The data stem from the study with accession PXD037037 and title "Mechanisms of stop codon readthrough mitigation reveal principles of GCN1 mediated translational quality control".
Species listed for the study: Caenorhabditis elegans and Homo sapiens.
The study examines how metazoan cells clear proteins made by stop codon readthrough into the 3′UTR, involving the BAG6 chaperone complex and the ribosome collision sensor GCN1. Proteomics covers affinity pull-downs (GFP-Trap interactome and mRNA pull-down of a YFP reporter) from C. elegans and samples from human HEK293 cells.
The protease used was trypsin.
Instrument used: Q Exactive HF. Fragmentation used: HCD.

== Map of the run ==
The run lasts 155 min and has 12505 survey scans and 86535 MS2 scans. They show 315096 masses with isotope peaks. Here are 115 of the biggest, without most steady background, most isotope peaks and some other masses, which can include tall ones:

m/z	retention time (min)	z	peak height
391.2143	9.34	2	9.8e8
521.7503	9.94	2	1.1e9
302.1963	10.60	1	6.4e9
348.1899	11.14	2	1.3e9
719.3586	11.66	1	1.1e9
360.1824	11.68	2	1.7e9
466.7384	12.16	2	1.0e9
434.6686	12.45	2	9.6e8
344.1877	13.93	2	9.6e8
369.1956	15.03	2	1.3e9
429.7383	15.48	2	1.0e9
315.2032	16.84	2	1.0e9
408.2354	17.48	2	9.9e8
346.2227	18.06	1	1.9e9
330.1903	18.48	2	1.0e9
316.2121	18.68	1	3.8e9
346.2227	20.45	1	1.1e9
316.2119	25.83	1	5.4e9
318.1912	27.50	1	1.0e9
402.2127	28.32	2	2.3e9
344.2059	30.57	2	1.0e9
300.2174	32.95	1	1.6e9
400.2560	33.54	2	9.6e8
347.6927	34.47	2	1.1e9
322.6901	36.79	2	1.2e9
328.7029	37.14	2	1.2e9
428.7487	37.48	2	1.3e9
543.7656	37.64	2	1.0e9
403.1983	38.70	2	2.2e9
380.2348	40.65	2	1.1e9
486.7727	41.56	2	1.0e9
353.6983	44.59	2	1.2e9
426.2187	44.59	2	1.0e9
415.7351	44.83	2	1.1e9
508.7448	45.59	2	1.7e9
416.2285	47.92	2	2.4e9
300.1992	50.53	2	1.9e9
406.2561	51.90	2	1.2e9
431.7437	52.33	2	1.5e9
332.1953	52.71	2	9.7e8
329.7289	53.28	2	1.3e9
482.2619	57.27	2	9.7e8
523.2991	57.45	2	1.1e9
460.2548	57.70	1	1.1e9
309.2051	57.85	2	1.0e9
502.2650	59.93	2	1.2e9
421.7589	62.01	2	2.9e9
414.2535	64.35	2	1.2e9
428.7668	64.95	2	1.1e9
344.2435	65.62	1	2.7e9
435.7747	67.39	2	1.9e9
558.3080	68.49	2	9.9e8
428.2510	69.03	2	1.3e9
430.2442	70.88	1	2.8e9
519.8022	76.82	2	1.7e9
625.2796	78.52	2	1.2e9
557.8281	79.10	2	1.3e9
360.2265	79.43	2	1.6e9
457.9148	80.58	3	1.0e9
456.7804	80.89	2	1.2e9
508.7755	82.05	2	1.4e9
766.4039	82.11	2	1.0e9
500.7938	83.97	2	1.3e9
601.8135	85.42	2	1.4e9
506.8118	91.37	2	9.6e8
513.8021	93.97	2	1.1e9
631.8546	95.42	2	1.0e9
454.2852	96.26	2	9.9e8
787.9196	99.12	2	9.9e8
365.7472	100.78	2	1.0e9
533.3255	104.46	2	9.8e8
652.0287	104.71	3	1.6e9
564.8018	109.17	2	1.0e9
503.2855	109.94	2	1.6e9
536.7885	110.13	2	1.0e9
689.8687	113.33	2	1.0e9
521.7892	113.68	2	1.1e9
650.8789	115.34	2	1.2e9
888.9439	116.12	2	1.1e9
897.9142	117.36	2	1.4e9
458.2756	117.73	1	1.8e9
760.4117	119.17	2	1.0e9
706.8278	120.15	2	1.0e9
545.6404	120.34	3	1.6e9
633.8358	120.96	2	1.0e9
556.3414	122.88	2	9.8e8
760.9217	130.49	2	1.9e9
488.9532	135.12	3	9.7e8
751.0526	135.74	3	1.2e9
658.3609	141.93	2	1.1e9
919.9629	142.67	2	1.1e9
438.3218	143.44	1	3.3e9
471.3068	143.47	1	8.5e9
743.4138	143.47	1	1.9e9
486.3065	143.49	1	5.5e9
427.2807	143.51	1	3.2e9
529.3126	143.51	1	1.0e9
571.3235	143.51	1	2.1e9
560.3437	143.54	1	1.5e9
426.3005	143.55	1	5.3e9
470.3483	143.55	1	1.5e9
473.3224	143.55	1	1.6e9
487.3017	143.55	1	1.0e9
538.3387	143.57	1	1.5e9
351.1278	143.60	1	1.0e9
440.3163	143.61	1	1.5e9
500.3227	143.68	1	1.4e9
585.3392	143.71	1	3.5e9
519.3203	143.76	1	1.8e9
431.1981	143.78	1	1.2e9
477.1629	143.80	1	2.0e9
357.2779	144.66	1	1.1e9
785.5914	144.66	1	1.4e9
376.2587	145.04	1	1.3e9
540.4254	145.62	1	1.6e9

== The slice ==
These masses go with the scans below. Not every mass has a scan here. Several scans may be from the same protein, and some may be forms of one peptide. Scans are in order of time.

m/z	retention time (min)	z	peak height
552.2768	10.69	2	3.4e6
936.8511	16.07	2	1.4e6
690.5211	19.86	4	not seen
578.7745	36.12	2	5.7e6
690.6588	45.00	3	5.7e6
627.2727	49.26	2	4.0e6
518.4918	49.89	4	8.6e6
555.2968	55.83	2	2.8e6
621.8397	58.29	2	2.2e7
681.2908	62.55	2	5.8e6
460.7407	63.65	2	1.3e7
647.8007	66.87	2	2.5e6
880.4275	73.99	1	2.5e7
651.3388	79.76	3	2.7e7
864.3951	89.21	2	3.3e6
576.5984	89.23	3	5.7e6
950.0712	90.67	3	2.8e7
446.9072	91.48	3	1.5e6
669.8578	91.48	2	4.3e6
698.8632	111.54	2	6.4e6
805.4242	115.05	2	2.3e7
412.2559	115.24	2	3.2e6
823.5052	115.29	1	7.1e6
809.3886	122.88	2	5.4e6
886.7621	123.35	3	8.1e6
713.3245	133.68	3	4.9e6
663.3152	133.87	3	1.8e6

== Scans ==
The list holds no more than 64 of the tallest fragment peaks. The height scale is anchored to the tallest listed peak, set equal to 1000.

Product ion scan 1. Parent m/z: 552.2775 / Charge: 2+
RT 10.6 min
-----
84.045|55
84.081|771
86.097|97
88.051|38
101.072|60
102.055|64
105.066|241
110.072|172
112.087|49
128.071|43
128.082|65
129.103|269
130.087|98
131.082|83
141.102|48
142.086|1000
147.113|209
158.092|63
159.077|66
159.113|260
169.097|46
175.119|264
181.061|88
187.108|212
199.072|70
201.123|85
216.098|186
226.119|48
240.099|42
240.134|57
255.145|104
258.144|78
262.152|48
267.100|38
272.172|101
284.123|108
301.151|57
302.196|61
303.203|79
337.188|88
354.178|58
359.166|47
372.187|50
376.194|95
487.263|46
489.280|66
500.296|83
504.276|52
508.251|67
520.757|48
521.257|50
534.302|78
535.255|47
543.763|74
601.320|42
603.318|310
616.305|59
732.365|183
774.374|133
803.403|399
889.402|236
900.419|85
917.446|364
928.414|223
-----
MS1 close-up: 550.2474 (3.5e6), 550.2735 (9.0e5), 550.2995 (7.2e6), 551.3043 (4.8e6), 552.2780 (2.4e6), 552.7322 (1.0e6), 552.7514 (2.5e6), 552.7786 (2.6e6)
Best candidate: K(cm)NAENINSR, likely, 75%
Protein: Large ribosomal subunit protein eL30 (rpl-30, Q9XWS4), if the peptide is right
Marked peaks: immonium E-H2O 84.045, immonium L/I 86.097, immonium E 102.055, immonium R-NH3 112.087, y1-NH3+ 158.092, a1+ 159.113, y1+ 175.119, y2+ 262.152, b2-NH3+ 284.123, b2+ 301.151, b3-H2O+ 354.178, y3-NH3+ 359.166, b3+ 372.187, y3+ 376.194, y4+ 489.280, precursor-NH3++ 543.763, y5+ 603.318, y6+ 732.365, y7+ 803.403, y8-NH3+ 900.419, y8+ 917.446

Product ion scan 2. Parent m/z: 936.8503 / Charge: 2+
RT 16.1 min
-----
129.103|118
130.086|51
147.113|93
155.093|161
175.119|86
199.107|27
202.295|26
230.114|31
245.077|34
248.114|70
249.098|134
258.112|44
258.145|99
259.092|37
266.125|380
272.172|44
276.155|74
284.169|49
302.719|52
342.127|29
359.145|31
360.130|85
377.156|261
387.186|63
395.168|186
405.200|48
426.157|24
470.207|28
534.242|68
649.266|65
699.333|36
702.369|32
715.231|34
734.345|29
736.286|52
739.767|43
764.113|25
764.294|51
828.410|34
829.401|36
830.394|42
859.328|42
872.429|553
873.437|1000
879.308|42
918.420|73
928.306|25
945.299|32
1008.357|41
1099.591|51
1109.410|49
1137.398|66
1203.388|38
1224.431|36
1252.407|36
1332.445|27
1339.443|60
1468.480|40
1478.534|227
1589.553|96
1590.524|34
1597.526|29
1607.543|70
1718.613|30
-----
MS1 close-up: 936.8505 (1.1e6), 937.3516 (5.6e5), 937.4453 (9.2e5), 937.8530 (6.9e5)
Best candidate: HQEPEDEEDDDEEEK, confident, 99%
Protein: Protein PFC0760c-like (CELE_T12D8.9, G5EFT0)
Marked peaks: y1-H2O+ 129.103, y1-NH3+ 130.086, y1+ 147.113, int. ED 245.077, b2-H2O+ 248.114, b2-NH3+ 249.098, y2-H2O+ 258.145, int. EE 259.092, b2+ 266.125, y2+ 276.155, int. PED 342.127, b3-H2O+ 377.156, y3-H2O+ 387.186, b3+ 395.168, y3+ 405.200, y4+ 534.242, y5+ 649.266, b6+ 736.286, y12++ 739.767, y6+ 764.294, y14-H2O++ 859.328, y7+ 879.308, y8+ 1008.357, b9+ 1109.410, y9+ 1137.398, b10+ 1224.431, b11+ 1339.443, b12+ 1468.480, y12+ 1478.534, y13-H2O+ 1589.553, y13-NH3+ 1590.524, b13+ 1597.526, y13+ 1607.543, y14-NH3+ 1718.613

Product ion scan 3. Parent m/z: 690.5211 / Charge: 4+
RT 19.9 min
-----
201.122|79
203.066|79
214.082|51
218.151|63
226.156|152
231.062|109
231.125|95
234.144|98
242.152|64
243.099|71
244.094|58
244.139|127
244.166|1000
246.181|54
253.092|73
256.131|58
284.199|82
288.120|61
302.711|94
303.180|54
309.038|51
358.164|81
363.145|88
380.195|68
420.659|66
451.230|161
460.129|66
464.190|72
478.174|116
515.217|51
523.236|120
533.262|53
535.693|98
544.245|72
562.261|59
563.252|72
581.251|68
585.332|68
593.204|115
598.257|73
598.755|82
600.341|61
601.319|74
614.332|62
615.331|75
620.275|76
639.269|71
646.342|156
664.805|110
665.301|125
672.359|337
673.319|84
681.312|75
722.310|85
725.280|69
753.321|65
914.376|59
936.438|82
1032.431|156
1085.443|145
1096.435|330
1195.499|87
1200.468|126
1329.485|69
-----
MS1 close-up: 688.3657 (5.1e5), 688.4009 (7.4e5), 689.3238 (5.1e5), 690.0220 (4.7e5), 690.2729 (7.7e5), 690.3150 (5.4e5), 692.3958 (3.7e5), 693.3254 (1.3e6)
Best candidate: KHDNDDDDDDEDGNEFDNRHDPK with an M+2 precursor, probable, 90%
Protein: Protein PFC0760c-like (CELE_T12D8.9, G5EFT0)
Marked peaks: y2-H2O+ 226.156, y2+ 244.166, b6++ 363.145, b7++ 420.659, int. DNDD 460.129, b8++ 478.174, int. DNRH 523.236, b9++ 535.693, b10++ 593.204, y11++ 664.805, y11++ 13C 665.301, y12++ 722.310, b6+ 725.280

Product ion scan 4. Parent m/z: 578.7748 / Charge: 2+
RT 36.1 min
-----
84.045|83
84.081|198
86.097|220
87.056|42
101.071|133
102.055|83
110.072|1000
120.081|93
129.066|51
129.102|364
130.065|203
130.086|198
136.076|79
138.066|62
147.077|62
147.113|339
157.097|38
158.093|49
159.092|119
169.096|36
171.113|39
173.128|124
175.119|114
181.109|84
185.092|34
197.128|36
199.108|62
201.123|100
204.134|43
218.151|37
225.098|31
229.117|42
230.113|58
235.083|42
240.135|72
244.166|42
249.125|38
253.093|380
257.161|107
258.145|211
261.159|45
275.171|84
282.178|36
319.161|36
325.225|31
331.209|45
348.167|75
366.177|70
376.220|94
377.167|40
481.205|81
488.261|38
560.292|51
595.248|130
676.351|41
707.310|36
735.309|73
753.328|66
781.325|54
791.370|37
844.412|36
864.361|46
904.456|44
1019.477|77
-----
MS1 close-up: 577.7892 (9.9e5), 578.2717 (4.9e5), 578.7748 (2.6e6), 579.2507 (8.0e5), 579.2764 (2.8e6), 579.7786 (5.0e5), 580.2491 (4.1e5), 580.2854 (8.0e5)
Best candidate: HDIDNWTQK, confident, 99%
Protein: NADAR domain-containing protein (C08E8.4, G5EFJ3)
Marked peaks: immonium Q-NH3 84.045, immonium K-NH3 84.081, immonium L/I 86.097, immonium N 87.056, immonium Q 101.071, immonium H 110.072, y1-H2O+ 129.102, y1-NH3+ 130.086, y1+ 147.113, immonium W 159.092, int. DI-CO 201.123, a2+ 225.098, int. DI 229.117, int. TQ 230.113, b2-H2O+ 235.083, b2+ 253.093, y2-H2O+ 257.161, y2-NH3+ 258.145, y2+ 275.171, b3-H2O+ 348.167, b3+ 366.177, y3+ 376.220, b4+ 481.205, b5+ 595.248, a6+ 753.328, b6+ 781.325, y6+ 791.370, b7-H2O+ 864.361, y7+ 904.456, y8+ 1019.477

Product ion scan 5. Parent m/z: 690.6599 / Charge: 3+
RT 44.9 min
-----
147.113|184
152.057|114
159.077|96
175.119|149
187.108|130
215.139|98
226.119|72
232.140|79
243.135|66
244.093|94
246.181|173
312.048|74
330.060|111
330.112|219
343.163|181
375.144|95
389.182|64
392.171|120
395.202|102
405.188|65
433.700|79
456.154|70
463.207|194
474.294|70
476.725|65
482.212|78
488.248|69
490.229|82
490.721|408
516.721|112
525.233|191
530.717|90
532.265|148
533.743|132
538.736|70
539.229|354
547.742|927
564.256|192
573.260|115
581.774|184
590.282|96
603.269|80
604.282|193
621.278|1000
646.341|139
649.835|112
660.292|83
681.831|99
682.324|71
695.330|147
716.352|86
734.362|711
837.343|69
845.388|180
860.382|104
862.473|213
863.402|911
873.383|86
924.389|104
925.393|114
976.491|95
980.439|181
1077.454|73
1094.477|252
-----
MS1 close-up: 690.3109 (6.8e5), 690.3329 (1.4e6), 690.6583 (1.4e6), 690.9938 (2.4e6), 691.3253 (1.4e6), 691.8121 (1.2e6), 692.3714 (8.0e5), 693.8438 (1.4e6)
Best candidate: TGVHHYNGNNIELGTAC(cam)GR, confident, 99%
Protein: Large ribosomal subunit protein eL30 (rpl-30, Q9XWS4)
Marked peaks: b2+ 159.077, y1+ 175.119, int. IE-CO 215.139, y2+ 232.140, int. IE 243.135, y3-NH3+ 375.144, y3+ 392.171, b4+ 395.202, b7++ 405.188, b8++ 433.700, y4+ 463.207, b9-NH3++ 482.212, b9++ 490.721, b5+ 532.265, b10-H2O++ 538.736, b10-NH3++ 539.229, b10++ 547.742, y5+ 564.256, y6-H2O+ 603.269, b11++ 604.282, y6+ 621.278, b12-NH3++ 660.292, b6+ 695.330, y7-H2O+ 716.352, y7+ 734.362, y8-H2O+ 845.388, y8+ 863.402, y9+ 976.491, b9+ 980.439, b10-NH3+ 1077.454, b10+ 1094.477

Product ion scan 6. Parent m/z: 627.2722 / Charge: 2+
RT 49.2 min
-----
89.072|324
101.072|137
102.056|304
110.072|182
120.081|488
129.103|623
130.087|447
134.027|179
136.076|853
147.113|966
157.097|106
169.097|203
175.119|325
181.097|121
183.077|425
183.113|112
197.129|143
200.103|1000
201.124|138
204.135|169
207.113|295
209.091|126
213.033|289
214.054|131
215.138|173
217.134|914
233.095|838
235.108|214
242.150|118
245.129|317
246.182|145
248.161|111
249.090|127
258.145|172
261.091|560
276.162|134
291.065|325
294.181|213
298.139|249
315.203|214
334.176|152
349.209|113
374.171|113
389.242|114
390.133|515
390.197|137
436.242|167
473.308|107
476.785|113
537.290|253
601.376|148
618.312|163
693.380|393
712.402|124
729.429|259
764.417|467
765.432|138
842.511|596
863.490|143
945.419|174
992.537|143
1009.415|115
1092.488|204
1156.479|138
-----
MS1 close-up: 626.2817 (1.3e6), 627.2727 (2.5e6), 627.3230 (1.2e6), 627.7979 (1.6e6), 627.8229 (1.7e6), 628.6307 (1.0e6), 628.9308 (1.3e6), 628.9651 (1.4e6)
Best candidate: PFEDM(ox)NDLEK, confident, 99%
Protein: Protein PFC0760c-like (CELE_T12D8.9, G5EFT0)
Marked peaks: immonium E 102.056, immonium F 120.081, y1-H2O+ 129.103, y1-NH3+ 130.087, y1+ 147.113, a2+ 217.134, b2+ 245.129, y2-H2O+ 258.145, b3+ 374.171, y3+ 389.242, y5+ 618.312, y8-CH4SO+ 945.419, y8+ 1009.415, y9-CH4SO+ 1092.488, y9+ 1156.479

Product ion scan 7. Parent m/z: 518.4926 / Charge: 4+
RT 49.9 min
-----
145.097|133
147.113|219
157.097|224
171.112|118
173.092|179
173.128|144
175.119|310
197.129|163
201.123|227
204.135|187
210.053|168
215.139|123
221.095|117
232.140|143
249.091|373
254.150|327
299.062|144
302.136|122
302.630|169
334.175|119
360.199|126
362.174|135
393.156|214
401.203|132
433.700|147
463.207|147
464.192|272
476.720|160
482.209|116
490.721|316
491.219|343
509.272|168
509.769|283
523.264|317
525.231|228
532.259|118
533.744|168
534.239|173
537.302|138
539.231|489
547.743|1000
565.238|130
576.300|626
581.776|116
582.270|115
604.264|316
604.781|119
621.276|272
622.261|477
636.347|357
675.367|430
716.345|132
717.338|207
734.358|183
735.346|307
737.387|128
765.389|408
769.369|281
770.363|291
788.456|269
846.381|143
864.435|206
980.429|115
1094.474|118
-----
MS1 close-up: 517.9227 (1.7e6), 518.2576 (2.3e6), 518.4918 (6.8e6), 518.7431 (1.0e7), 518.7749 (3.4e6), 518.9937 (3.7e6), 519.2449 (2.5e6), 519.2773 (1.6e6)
Best candidate: none found

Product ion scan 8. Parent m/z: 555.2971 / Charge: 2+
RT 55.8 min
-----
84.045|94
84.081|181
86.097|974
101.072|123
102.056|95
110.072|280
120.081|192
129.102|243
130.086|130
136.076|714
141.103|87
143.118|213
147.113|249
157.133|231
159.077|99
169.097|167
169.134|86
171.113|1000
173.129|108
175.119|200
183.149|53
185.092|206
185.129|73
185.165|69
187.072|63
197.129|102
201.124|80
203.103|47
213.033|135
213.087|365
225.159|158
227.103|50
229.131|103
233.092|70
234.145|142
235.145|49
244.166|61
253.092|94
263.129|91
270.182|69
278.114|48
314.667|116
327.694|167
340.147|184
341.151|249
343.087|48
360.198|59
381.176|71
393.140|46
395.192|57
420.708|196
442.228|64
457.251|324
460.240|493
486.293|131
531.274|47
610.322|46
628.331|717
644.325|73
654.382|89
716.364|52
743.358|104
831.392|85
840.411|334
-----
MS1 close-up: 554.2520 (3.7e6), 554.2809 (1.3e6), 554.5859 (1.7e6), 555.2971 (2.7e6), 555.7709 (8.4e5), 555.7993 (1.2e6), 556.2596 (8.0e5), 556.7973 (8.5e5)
Best candidate: VAVPDPAPESK, confident, 99%
Protein: Protein PFC0760c-like (CELE_T12D8.9, G5EFT0)
Marked peaks: immonium E-H2O 84.045, immonium K-NH3 84.081, immonium E 102.056, y1-H2O+ 129.102, y1-NH3+ 130.086, a2+ 143.118, y1+ 147.113, b2+ 171.113, y2+ 234.145, b3+ 270.182, y6++ 314.667, int. PDPA 381.176, int. PAPE 395.192, y8++ 420.708, y4-H2O+ 442.228, y4+ 460.240, y5+ 531.274, y6-H2O+ 610.322, y6+ 628.331, y7+ 743.358, y8+ 840.411

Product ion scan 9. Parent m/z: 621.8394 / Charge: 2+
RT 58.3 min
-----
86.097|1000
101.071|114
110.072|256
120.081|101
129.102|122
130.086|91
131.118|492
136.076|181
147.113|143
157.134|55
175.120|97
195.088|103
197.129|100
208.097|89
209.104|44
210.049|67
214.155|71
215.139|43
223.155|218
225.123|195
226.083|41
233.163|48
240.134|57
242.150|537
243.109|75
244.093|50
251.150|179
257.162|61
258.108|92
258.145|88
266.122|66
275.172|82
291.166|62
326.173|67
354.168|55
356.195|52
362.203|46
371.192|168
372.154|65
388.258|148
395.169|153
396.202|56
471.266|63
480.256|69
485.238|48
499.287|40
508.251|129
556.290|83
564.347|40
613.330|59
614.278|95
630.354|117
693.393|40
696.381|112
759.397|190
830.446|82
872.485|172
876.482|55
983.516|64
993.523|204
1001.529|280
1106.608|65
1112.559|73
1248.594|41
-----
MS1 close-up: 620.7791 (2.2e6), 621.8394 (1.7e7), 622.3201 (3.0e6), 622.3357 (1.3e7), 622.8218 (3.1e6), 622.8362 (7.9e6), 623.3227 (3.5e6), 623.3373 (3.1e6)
Best candidate: LQEIENQLQK, confident, 99%
Protein: Protein PFC0760c-like (CELE_T12D8.9, G5EFT0)
Marked peaks: immonium L/I 86.097, immonium Q 101.071, y1-H2O+ 129.102, y1-NH3+ 130.086, y1+ 147.113, a2+ 214.155, b2-NH3+ 225.123, int. EN-H2O 226.083, b2+ 242.150, int. NQ 243.109, int. EN 244.093, y2-H2O+ 257.162, int. QE 258.108, y2-NH3+ 258.145, y2+ 275.172, b3-NH3+ 354.168, int. NQL 356.195, b3+ 371.192, int. ENQ 372.154, y3+ 388.258, int. IENQ 485.238, y4-NH3+ 499.287, y9-H2O++ 556.290, y5+ 630.354, y6+ 759.397, y7+ 872.485, y8-H2O+ 983.516, y8+ 1001.529, y9-NH3+ 1112.559
Probably mixed in: HLYHELYLR (2+, m/z 622.33): y1+ 175.120, b2+ 251.150, y4+ 564.347, y5+ 693.393, y7+ 993.523, y8+ 1106.608

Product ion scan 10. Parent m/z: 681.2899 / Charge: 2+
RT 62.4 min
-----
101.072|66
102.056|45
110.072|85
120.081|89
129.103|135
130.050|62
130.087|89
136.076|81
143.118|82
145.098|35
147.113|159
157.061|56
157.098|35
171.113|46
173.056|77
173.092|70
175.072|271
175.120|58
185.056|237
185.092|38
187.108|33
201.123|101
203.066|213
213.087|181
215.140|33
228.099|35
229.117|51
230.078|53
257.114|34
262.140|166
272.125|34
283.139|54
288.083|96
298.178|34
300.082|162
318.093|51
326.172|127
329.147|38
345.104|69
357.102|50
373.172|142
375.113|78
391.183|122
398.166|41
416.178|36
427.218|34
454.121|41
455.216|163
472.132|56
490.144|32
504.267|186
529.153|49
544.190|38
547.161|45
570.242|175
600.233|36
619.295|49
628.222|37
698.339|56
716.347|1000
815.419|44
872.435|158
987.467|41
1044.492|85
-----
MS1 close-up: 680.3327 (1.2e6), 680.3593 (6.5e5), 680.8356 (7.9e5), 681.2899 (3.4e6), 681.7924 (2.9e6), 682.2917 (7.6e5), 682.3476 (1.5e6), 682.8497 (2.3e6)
Best candidate: DSDGDGVPDIEDK, confident, 99%
Protein: Protein PFC0760c-like (CELE_T12D8.9, G5EFT0)
Marked peaks: immonium E 102.056, y1-H2O+ 129.103, y1-NH3+ 130.087, y1+ 147.113, int. GV 157.098, int. DG 173.056, a2+ 175.072, b2-H2O+ 185.056, int. PD-CO 185.092, int. DI-CO 201.123, b2+ 203.066, int. PD 213.087, int. DI 229.117, int. GDG 230.078, y2+ 262.140, int. DGV 272.125, int. DGD 288.083, b3-H2O+ 300.082, b3+ 318.093, int. PDI 326.172, int. GDGV 329.147, int. DGDG 345.104, b4-H2O+ 357.102, y3-H2O+ 373.172, b4+ 375.113, y3+ 391.183, int. PDIE 455.216, b5-H2O+ 472.132, b5+ 490.144, y4+ 504.267, b6-H2O+ 529.153, b6+ 547.161, int. PDIED 570.242, y5+ 619.295, b7-H2O+ 628.222, y6-H2O+ 698.339, y6+ 716.347, y7+ 815.419, y8+ 872.435, y9+ 987.467, y10+ 1044.492

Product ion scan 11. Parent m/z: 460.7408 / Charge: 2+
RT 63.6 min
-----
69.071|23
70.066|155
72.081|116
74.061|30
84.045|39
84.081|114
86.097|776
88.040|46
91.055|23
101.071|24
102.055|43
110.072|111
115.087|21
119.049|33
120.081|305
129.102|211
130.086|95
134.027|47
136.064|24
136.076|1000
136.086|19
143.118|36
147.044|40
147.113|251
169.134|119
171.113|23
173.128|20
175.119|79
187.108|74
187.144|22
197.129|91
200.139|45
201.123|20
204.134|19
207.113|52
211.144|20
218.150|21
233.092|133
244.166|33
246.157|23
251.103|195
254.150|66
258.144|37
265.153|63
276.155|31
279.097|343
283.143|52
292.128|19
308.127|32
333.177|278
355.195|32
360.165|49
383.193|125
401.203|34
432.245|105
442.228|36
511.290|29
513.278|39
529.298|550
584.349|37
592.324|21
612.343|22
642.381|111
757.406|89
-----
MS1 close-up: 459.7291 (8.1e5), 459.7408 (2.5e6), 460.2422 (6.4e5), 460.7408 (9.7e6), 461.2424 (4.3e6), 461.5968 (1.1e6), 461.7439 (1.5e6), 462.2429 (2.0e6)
Best candidate: YDIPVGEK, confident, 99%
Protein: Protein PFC0760c-like (CELE_T12D8.9, G5EFT0)
Marked peaks: immonium P 70.066, immonium V 72.081, immonium E-H2O 84.045, immonium K-NH3 84.081, immonium L/I 86.097, immonium D 88.040, immonium E 102.055, y1-H2O+ 129.102, y1-NH3+ 130.086, immonium Y 136.076, y1+ 147.113, int. PV-CO 169.134, int. PV 197.129, int. IP 211.144, a2+ 251.103, int. PVG 254.150, y2-H2O+ 258.144, y5++ 265.153, y2+ 276.155, b2+ 279.097, y3+ 333.177, int. PVGE 383.193, y4+ 432.245, y5-H2O+ 511.290, y5+ 529.298, y6+ 642.381, y7+ 757.406

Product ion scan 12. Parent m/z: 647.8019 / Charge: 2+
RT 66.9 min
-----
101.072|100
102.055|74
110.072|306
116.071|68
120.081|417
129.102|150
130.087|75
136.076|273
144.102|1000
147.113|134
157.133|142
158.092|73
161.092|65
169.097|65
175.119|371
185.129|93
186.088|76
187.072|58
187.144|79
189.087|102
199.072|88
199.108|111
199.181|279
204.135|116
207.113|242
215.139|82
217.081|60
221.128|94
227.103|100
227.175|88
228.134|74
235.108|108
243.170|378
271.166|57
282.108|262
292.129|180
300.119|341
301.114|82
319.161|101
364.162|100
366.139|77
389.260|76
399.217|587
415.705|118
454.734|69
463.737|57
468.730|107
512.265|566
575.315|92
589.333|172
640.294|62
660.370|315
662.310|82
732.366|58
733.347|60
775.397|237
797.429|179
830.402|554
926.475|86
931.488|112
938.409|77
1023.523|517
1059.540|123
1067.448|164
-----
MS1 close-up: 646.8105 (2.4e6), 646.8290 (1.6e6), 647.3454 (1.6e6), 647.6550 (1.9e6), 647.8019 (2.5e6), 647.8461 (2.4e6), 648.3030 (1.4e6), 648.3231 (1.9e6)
Best candidate: DTTFPATGDVDR, probable, 90%
Protein: Peroxisomal catalase 1 (ctl-2, Q27487)
Marked peaks: immonium F 120.081, y1-NH3+ 158.092, y1+ 175.119, a2+ 189.087, b2-H2O+ 199.072, b2+ 217.081, b3-H2O+ 300.119, y8++ 415.705, y6+ 662.310, y7+ 733.347, y8+ 830.402

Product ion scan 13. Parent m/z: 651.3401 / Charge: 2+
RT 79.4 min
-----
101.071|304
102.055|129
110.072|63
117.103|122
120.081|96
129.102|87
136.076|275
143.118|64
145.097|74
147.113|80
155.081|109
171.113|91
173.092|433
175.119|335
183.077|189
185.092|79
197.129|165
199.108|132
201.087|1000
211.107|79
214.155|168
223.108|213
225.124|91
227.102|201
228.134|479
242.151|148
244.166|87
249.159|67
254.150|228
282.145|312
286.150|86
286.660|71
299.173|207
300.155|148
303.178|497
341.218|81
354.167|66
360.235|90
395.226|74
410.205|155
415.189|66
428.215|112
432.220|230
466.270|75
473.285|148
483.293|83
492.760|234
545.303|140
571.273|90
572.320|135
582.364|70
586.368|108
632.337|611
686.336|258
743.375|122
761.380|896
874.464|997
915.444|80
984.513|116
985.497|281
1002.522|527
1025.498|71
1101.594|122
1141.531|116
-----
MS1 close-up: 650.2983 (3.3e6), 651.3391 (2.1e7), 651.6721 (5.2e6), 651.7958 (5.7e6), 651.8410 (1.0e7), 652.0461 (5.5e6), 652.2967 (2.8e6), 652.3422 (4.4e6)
Best candidate: EAVQLESLEQR, confident, 99%
Protein: NADAR domain-containing protein (C08E8.4, G5EFJ3)
Marked peaks: immonium Q 101.071, a1+ 102.055, int. AV-CO 143.118, int. AV 171.113, a2+ 173.092, y1+ 175.119, b2-H2O+ 183.077, b2+ 201.087, int. VQ 228.134, b3-H2O+ 282.145, y2-NH3+ 286.150, int. AVQ 299.173, b3+ 300.155, y2+ 303.178, b4-H2O+ 410.205, b4+ 428.215, y3+ 432.220, y8-H2O++ 492.760, y4+ 545.303, y5+ 632.337, y6-H2O+ 743.375, y6+ 761.380, y7+ 874.464, y8-H2O+ 984.513, y8-NH3+ 985.497, y8+ 1002.522, y9+ 1101.594
Probably mixed in: QIVAAVASAPETQPEESPK (3+, m/z 651.34): y1+ 147.113, b2+ 242.151, y2+ 244.166, b3+ 341.218, b5+ 483.293, b6+ 582.364, y6+ 686.336, y8+ 915.444, y10+ 1141.531

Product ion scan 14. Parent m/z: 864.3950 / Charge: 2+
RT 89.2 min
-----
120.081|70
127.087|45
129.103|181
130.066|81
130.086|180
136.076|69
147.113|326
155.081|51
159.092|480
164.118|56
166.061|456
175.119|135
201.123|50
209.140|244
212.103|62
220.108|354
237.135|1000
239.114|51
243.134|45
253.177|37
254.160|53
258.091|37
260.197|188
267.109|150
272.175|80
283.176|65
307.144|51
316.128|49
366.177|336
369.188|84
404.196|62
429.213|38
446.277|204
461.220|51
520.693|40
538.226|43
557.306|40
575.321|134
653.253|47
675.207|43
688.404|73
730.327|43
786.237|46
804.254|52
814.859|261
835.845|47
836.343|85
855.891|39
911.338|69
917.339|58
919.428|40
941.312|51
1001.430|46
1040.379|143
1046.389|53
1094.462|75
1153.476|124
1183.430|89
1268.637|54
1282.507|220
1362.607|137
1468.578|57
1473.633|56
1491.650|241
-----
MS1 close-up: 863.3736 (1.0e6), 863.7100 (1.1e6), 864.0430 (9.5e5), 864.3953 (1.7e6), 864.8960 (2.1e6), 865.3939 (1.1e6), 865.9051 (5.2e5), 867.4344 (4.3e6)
Best candidate: VHEGDDEEEIEWIK, confident, 99%
Protein: Palmitoyltransferase (dhhc-6, G5EFD8)
Marked peaks: y1-H2O+ 129.103, y1-NH3+ 130.086, y1+ 147.113, immonium W 159.092, a2+ 209.140, b2+ 237.135, int. HE-CO 239.114, int. EI 243.134, y2+ 260.197, int. HE 267.109, int. EW 316.128, b3+ 366.177, int. IEW 429.213, y3+ 446.277, b9++ 520.693, b5+ 538.226, y4-H2O+ 557.306, y4+ 575.321, b6+ 653.253, y5+ 688.404, y13++ 814.859, b8+ 911.338, b9+ 1040.379, b11+ 1282.507, y11+ 1362.607, b12+ 1468.578, y12-H2O+ 1473.633, y12+ 1491.650

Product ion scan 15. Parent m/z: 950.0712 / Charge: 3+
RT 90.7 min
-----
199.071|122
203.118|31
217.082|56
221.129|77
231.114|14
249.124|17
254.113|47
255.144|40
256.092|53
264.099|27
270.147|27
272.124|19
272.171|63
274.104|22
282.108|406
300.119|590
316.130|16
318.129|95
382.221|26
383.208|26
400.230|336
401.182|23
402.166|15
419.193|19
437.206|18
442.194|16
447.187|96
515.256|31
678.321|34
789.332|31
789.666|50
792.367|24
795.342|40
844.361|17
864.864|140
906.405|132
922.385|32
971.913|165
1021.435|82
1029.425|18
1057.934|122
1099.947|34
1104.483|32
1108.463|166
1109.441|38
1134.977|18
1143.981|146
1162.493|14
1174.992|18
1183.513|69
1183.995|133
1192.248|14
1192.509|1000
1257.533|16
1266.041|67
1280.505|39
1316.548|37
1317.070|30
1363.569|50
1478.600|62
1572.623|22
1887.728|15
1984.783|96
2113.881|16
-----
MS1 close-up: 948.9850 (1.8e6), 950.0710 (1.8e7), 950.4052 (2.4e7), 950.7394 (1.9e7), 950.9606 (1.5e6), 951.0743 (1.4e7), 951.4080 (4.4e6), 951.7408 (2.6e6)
Best candidate: DTTFPATGDVDRYESGDDNNYDQPR, confident, 99%
Protein: Peroxisomal catalase 1 (ctl-2, Q27487)
Marked peaks: b2-H2O+ 199.071, b2+ 217.082, y4-H2O++ 249.124, y2-NH3+ 255.144, int. TGD-H2O 256.092, int. PAT 270.147, int. GDV 272.124, y2+ 272.171, int. TGD 274.104, b3-H2O+ 300.119, b3+ 318.129, y3-H2O+ 382.221, y3-NH3+ 383.208, y3+ 400.230, int. PATGD 442.194, b4-H2O+ 447.187, y4+ 515.256, y5+ 678.321, y6+ 792.367, y22+++ 844.361, y14++ 864.864, y7+ 906.405, y15++ 922.385, b18++ 971.913, y8+ 1021.435, y17++ 1029.425, y18++ 1057.934, y19-NH3++ 1099.947, y19++ 1108.463, y20-H2O++ 1134.977, y20++ 1143.981, y21-H2O++ 1183.513, y21-NH3++ 1183.995, y21++ 1192.509, y22-NH3++ 1257.533, y22++ 1266.041, y11+ 1280.505, y23++ 1316.548, y13+ 1572.623

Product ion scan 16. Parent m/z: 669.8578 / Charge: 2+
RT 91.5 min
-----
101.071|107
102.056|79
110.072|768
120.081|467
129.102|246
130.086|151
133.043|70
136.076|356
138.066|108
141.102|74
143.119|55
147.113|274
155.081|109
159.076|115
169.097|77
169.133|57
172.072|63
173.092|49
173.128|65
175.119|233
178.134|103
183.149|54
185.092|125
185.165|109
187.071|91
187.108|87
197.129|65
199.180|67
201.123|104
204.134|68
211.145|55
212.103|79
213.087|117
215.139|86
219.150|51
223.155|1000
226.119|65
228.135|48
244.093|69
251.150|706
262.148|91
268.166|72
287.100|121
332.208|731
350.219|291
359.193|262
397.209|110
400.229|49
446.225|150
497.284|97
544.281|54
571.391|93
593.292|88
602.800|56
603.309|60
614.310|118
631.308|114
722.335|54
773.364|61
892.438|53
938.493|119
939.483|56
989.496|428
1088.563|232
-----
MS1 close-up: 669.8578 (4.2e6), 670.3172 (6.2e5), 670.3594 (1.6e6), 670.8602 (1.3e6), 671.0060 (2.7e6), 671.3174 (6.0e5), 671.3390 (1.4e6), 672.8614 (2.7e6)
Best candidate: HIVPGIEFSPDK, confident, 99%
Protein: Peroxisomal catalase 1 (ctl-2, Q27487) (or a close relative)
Marked peaks: immonium E 102.056, immonium H 110.072, immonium F 120.081, y1-H2O+ 129.102, y1-NH3+ 130.086, y1+ 147.113, int. PG 155.081, int. VP-CO 169.133, int. SP 185.092, int. VP 197.129, int. PD 213.087, a2+ 223.155, b2+ 251.150, int. PGI 268.166, b3-H2O+ 332.208, b3+ 350.219, y3+ 359.193, int. PGIE 397.209, y4+ 446.225, int. PGIEF 544.281, y5+ 593.292, int. PGIEFS 631.308, y6+ 722.335, y8+ 892.438, y9+ 989.496, y10+ 1088.563

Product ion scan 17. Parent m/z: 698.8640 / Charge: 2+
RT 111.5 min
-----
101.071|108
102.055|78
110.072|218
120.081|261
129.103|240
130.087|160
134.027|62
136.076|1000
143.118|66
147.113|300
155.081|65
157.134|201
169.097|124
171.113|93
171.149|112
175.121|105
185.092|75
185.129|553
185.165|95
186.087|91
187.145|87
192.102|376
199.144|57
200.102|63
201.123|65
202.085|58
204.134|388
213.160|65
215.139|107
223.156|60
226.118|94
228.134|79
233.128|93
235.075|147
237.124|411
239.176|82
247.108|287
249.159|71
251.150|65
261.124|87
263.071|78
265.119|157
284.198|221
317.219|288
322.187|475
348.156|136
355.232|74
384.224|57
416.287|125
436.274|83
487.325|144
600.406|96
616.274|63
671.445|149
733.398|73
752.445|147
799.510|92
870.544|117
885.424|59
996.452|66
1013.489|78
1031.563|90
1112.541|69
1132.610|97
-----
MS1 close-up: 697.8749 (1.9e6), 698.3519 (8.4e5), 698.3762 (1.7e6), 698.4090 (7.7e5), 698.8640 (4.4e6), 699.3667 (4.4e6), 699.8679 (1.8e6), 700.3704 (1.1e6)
Best candidate: YTTC(cam)AQ(deam)ALAVIGK, likely, 80%; YTTC(cam)AQALAVIGK with an M+1 precursor, unlikely, 5%
A deamidated peptide is hard to tell from a heavier isotope of the unmodified one.
Protein: Mitochondrial carrier (mtch-1, H2KYJ5)
Marked peaks, taking the likeliest candidate: y1-H2O+ 129.103, y1-NH3+ 130.087, immonium Y 136.076, y1+ 147.113, y2+ 204.134, a2+ 237.124, b2-H2O+ 247.108, b2+ 265.119, int. LAV 284.198, y3+ 317.219, b3-H2O+ 348.156, int. ALAV 355.232, y4+ 416.287, y5+ 487.325, y6+ 600.406, y7+ 671.445, y10+ 1031.563, y11+ 1132.610

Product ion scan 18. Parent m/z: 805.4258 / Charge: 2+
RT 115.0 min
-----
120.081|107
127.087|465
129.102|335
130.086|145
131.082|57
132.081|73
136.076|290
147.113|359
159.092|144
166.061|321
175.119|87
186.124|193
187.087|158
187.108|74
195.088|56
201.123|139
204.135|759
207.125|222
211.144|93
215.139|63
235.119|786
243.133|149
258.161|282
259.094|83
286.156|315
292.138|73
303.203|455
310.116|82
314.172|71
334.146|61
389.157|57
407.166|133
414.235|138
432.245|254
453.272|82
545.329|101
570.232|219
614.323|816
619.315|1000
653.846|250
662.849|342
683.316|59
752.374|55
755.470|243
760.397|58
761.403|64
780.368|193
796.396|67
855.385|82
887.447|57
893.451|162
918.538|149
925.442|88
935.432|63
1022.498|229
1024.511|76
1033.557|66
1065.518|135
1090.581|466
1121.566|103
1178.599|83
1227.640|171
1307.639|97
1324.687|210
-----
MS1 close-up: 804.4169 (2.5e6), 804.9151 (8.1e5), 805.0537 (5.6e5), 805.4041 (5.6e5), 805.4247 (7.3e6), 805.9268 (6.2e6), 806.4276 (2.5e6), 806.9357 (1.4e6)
Best candidate: VWPHGDYPLIEVGK, confident, 99%
Protein: Peroxisomal catalase 1 (ctl-2, Q27487) (or a close relative)
Marked peaks: y1-H2O+ 129.102, y1-NH3+ 130.086, immonium Y 136.076, y1+ 147.113, immonium W 159.092, y2-H2O+ 186.124, y2-NH3+ 187.108, int. HG 195.088, y2+ 204.135, int. PH-CO 207.125, int. PL 211.144, int. IE-CO 215.139, int. PH 235.119, int. IE 243.133, a2+ 258.161, b2+ 286.156, int. PHG 292.138, y3+ 303.203, int. HGD 310.116, int. PHGD 407.166, y4-H2O+ 414.235, y4+ 432.245, int. PLIE 453.272, y5+ 545.329, int. PHGDY 570.232, y11++ 614.323, y12-H2O++ 653.846, y12++ 662.849, y7+ 755.470, b7+ 855.385, y8+ 918.538, y9+ 1033.557, b9+ 1065.518, y10+ 1090.581, b10+ 1178.599, y11+ 1227.640, b11+ 1307.639, y12+ 1324.687

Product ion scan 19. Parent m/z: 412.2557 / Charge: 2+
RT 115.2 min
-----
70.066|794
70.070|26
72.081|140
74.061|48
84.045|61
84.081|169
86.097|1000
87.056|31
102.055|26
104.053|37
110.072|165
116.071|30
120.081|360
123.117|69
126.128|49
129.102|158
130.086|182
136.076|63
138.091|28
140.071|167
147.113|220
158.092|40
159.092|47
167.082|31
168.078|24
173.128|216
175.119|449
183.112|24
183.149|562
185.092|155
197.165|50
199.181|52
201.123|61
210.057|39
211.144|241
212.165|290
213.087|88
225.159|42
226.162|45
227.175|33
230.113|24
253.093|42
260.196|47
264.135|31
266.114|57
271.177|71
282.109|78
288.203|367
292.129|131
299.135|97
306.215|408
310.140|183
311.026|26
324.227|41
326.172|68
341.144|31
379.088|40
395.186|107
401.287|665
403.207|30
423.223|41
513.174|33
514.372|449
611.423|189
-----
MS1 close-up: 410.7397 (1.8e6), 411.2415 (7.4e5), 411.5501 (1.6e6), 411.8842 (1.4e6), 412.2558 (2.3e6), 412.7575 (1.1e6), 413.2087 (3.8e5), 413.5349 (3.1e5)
Best candidate: (pyro)-QTPLLIR, confident, 99%
Protein: Peroxisomal catalase 1 (ctl-2, Q27487) (or a close relative)
Marked peaks: immonium P 70.066, immonium T 74.061, a1+ 84.045, immonium L/I 86.097, y1-NH3+ 158.092, y1+ 175.119, int. PL-CO 183.149, a2+ 185.092, int. LL-CO 199.181, int. PL 211.144, b2+ 213.087, int. LL 227.175, y2-NH3+ 271.177, y2+ 288.203, b3-H2O+ 292.129, y5++ 306.215, b3+ 310.140, int. PLL 324.227, y3+ 401.287, b4+ 423.223, y4+ 514.372, y5+ 611.423

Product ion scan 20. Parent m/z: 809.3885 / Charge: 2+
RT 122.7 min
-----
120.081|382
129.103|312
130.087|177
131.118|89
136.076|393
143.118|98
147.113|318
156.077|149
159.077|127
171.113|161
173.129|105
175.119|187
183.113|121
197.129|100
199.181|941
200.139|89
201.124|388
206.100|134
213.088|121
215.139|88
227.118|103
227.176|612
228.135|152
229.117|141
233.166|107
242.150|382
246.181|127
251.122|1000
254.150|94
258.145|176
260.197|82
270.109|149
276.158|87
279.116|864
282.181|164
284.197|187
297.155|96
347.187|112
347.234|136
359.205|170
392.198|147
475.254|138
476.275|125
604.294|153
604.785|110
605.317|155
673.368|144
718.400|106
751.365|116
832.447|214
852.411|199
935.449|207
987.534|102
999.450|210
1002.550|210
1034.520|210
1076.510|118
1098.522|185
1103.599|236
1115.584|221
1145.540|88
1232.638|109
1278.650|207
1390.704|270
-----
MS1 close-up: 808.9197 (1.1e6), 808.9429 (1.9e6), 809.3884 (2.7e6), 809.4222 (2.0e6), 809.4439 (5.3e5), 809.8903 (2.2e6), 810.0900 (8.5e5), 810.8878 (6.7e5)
Best candidate: MFIQVM(ox)TFEQAEK, confident, 99%
Protein: Peroxisomal catalase 1 (ctl-2, Q27487) (or a close relative)
Marked peaks: immonium F 120.081, y1-H2O+ 129.103, y1-NH3+ 130.087, y1+ 147.113, a2+ 251.122, y2-H2O+ 258.145, y2+ 276.158, b2+ 279.116, y3+ 347.187, b3+ 392.198, y4+ 475.254, y5+ 604.294, y10-H2O++ 604.785, y6+ 751.365, y7+ 852.411, y8-CH4SO+ 935.449, y8+ 999.450, y9-CH4SO+ 1034.520, y9+ 1098.522

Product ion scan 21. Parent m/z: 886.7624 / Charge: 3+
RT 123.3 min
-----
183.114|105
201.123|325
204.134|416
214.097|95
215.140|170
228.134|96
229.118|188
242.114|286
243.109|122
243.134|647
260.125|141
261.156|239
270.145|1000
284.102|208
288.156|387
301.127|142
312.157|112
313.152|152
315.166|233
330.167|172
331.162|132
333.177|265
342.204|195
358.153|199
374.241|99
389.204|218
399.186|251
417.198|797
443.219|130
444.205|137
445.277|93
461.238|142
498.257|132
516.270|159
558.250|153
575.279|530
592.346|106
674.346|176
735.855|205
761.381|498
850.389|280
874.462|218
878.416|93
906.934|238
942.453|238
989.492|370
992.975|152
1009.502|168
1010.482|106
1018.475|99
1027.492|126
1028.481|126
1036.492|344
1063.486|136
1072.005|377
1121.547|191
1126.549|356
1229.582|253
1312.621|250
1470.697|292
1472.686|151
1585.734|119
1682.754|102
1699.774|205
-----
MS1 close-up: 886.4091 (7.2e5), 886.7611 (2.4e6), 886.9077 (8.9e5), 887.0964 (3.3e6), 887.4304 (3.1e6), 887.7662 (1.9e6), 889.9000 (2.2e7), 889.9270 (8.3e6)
Best candidate: SSLEVASTALNDGTWHDISVNQEGK, probable, 95%; SLSEVASTALNDGTWHDISVNQEGK, unlikely, 5%
These differ by one swap of neighbours.
Protein: Cadherin-related hmr-1 (hmr-1, Q967F4)
Marked peaks, taking the likeliest candidate: int. SL-H2O 183.114, int. SL 201.123, y2+ 204.134, int. LE-CO 215.140, int. LN 228.134, int. EV 229.118, int. AST-H2O 242.114, int. NQ 243.109, int. LE 243.134, int. AST 260.125, b3-H2O+ 270.145, b3+ 288.156, int. SLE-H2O 312.157, y3-H2O+ 315.166, int. SLE 330.167, int. ASTA 331.162, y3+ 333.177, int. LEV 342.204, a4+ 389.204, b4-H2O+ 399.186, b4+ 417.198, y4-H2O+ 443.219, y4-NH3+ 444.205, y4+ 461.238, b5-H2O+ 498.257, b5+ 516.270, y5-NH3+ 558.250, y5+ 575.279, b7+ 674.346, y13++ 735.855, y7+ 761.381, y15++ 850.389, y8+ 874.462, y16++ 906.934, y17++ 942.453, y9+ 989.492, b19++ 992.975, y19-H2O++ 1027.492, y19++ 1036.492, y20-NH3++ 1063.486, y20++ 1072.005, y21++ 1121.547, y10+ 1126.549, y11+ 1312.621, y13+ 1470.697, y14+ 1585.734, y15-NH3+ 1682.754, y15+ 1699.774

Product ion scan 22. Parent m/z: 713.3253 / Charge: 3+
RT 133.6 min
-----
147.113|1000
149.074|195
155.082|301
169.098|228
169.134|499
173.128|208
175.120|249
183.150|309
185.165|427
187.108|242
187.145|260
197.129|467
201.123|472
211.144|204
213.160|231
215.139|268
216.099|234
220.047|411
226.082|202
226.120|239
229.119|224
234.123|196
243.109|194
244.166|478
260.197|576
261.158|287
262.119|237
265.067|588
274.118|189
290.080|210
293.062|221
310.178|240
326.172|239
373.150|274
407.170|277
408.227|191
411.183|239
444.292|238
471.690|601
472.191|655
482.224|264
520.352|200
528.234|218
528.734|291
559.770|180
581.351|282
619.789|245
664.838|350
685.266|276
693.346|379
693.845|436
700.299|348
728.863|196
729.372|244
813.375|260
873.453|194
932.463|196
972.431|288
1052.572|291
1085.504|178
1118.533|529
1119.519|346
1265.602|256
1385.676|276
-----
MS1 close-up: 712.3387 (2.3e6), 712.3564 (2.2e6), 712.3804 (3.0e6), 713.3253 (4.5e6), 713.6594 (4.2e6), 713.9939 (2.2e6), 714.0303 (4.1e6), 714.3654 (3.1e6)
Best candidate: MC(cam)QN(deam)FAGPLGEC(cam)HDFIIK, likely, 65%; MC(cam)Q(deam)NFAGPLGEC(cam)HDFIIK, unlikely, 10%; MC(cam)QNFAGPLGEC(cam)HDFIIK with an M+1 precursor, unlikely, 10%
A deamidated peptide is hard to tell from a heavier isotope of the unmodified one.
Protein: Peroxisomal catalase 1 (ctl-2, Q27487)
Marked peaks, taking the likeliest candidate: y1+ 147.113, y3++ 187.145, int. AGP 226.120, y2+ 260.197, y4+ 520.352, y9++ 559.770, y11++ 664.838, y12++ 693.346, y12++ 13C 693.845, y13++ 728.863, y7+ 932.463, y9+ 1118.533, y12+ 1385.676

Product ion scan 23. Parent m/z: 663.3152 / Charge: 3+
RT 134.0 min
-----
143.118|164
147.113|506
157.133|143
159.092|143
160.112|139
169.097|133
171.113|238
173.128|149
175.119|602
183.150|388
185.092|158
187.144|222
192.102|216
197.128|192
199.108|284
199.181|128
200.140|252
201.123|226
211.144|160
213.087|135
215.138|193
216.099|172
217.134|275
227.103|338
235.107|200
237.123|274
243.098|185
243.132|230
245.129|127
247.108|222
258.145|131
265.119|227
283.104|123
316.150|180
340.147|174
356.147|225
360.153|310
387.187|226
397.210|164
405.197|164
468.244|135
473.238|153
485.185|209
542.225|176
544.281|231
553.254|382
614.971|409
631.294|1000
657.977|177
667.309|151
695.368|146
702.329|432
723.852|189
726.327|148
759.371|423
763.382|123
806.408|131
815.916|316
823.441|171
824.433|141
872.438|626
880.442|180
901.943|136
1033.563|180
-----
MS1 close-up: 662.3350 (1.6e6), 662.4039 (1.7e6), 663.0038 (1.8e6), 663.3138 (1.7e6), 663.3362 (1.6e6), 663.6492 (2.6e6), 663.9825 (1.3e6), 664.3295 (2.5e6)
Best candidate: (ac)-AEGNQQDAFLGLAPEEEK, probable, 90%
Protein: Mitochondrial carrier (mtch-1, H2KYJ5)
Marked peaks: y1+ 147.113, b2+ 243.098, y2-H2O+ 258.145, y5++ 316.150, int. PEE 356.147, y3-H2O+ 387.187, y3+ 405.197, int. PEEE 485.185, b5+ 542.225, y5+ 631.294, y6+ 702.329, y13++ 723.852, y8+ 872.438

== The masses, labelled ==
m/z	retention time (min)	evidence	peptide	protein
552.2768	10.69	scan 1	K(cm)NAENINSR (uncertain)	rpl-30, if the peptide is right
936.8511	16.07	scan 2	HQEPEDEEDDDEEEK	Protein PFC0760c-like (G5EFT0)
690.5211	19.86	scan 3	KHDNDDDDDDEDGNEFDNRHDPK with an M+2 precursor	Protein PFC0760c-like (G5EFT0)
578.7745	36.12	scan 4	HDIDNWTQK	C08E8.4
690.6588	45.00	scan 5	TGVHHYNGNNIELGTAC(cam)GR	rpl-30
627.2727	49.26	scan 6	PFEDM(ox)NDLEK	Protein PFC0760c-like (G5EFT0)
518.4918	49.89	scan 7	no label	-
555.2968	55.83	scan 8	VAVPDPAPESK	Protein PFC0760c-like (G5EFT0)
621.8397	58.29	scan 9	LQEIENQLQK	Protein PFC0760c-like (G5EFT0)
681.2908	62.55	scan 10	DSDGDGVPDIEDK	Protein PFC0760c-like (G5EFT0)
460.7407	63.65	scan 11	YDIPVGEK	Protein PFC0760c-like (G5EFT0)
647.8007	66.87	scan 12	DTTFPATGDVDR	ctl-2
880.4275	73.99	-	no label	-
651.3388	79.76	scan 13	EAVQLESLEQR	C08E8.4
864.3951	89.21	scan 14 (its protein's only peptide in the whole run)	VHEGDDEEEIEWIK	dhhc-6 (rests on one peptide)
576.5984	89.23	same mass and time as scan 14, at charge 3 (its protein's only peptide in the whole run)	VHEGDDEEEIEWIK	dhhc-6 (rests on one peptide)
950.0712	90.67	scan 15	DTTFPATGDVDRYESGDDNNYDQPR	ctl-2
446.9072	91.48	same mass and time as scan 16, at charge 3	HIVPGIEFSPDK	ctl-2 (or a close relative)
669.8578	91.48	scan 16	HIVPGIEFSPDK	ctl-2 (or a close relative)
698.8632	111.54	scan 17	YTTC(cam)AQ(deam)ALAVIGK (uncertain)	mtch-1
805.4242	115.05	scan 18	VWPHGDYPLIEVGK	ctl-2 (or a close relative)
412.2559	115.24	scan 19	(pyro)-QTPLLIR	ctl-2 (or a close relative)
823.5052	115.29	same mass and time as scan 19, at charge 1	(pyro)-QTPLLIR	ctl-2 (or a close relative)
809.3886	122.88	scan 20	MFIQVM(ox)TFEQAEK	ctl-2 (or a close relative)
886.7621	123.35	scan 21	SSLEVASTALNDGTWHDISVNQEGK	hmr-1
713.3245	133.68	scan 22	MC(cam)QN(deam)FAGPLGEC(cam)HDFIIK (uncertain)	ctl-2
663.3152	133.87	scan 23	(ac)-AEGNQQDAFLGLAPEEEK	mtch-1

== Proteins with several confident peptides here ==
- Scans 2, 3, 6, 8, 9, 10 and 11: 7 peptides of Protein PFC0760c-like (CELE_T12D8.9, G5EFT0). These scans cover residues 221-243, 390-399, 453-462, 729-739, 881-893, 914-921 and 1058-1072 of its 1183 residues.
- Scans 4 and 13: 2 peptides of NADAR domain-containing protein (C08E8.4, G5EFJ3). These scans cover residues 99-107 and 193-203 of its 209 residues.
- Scans 12, 15, 16, 18, 19, 20 and 22: 7 peptides of Peroxisomal catalase 1 (ctl-2, Q27487). These scans cover residues 102-108, 275-287, 298-311, 334-345, 415-439 and 454-471 of its 500 residues. 4 of the peptides could also come from a close relative.
- Scans 17 and 23: 2 peptides of Mitochondrial carrier (mtch-1, H2KYJ5). These scans cover residues 2-19 and 182-194 of its 342 residues.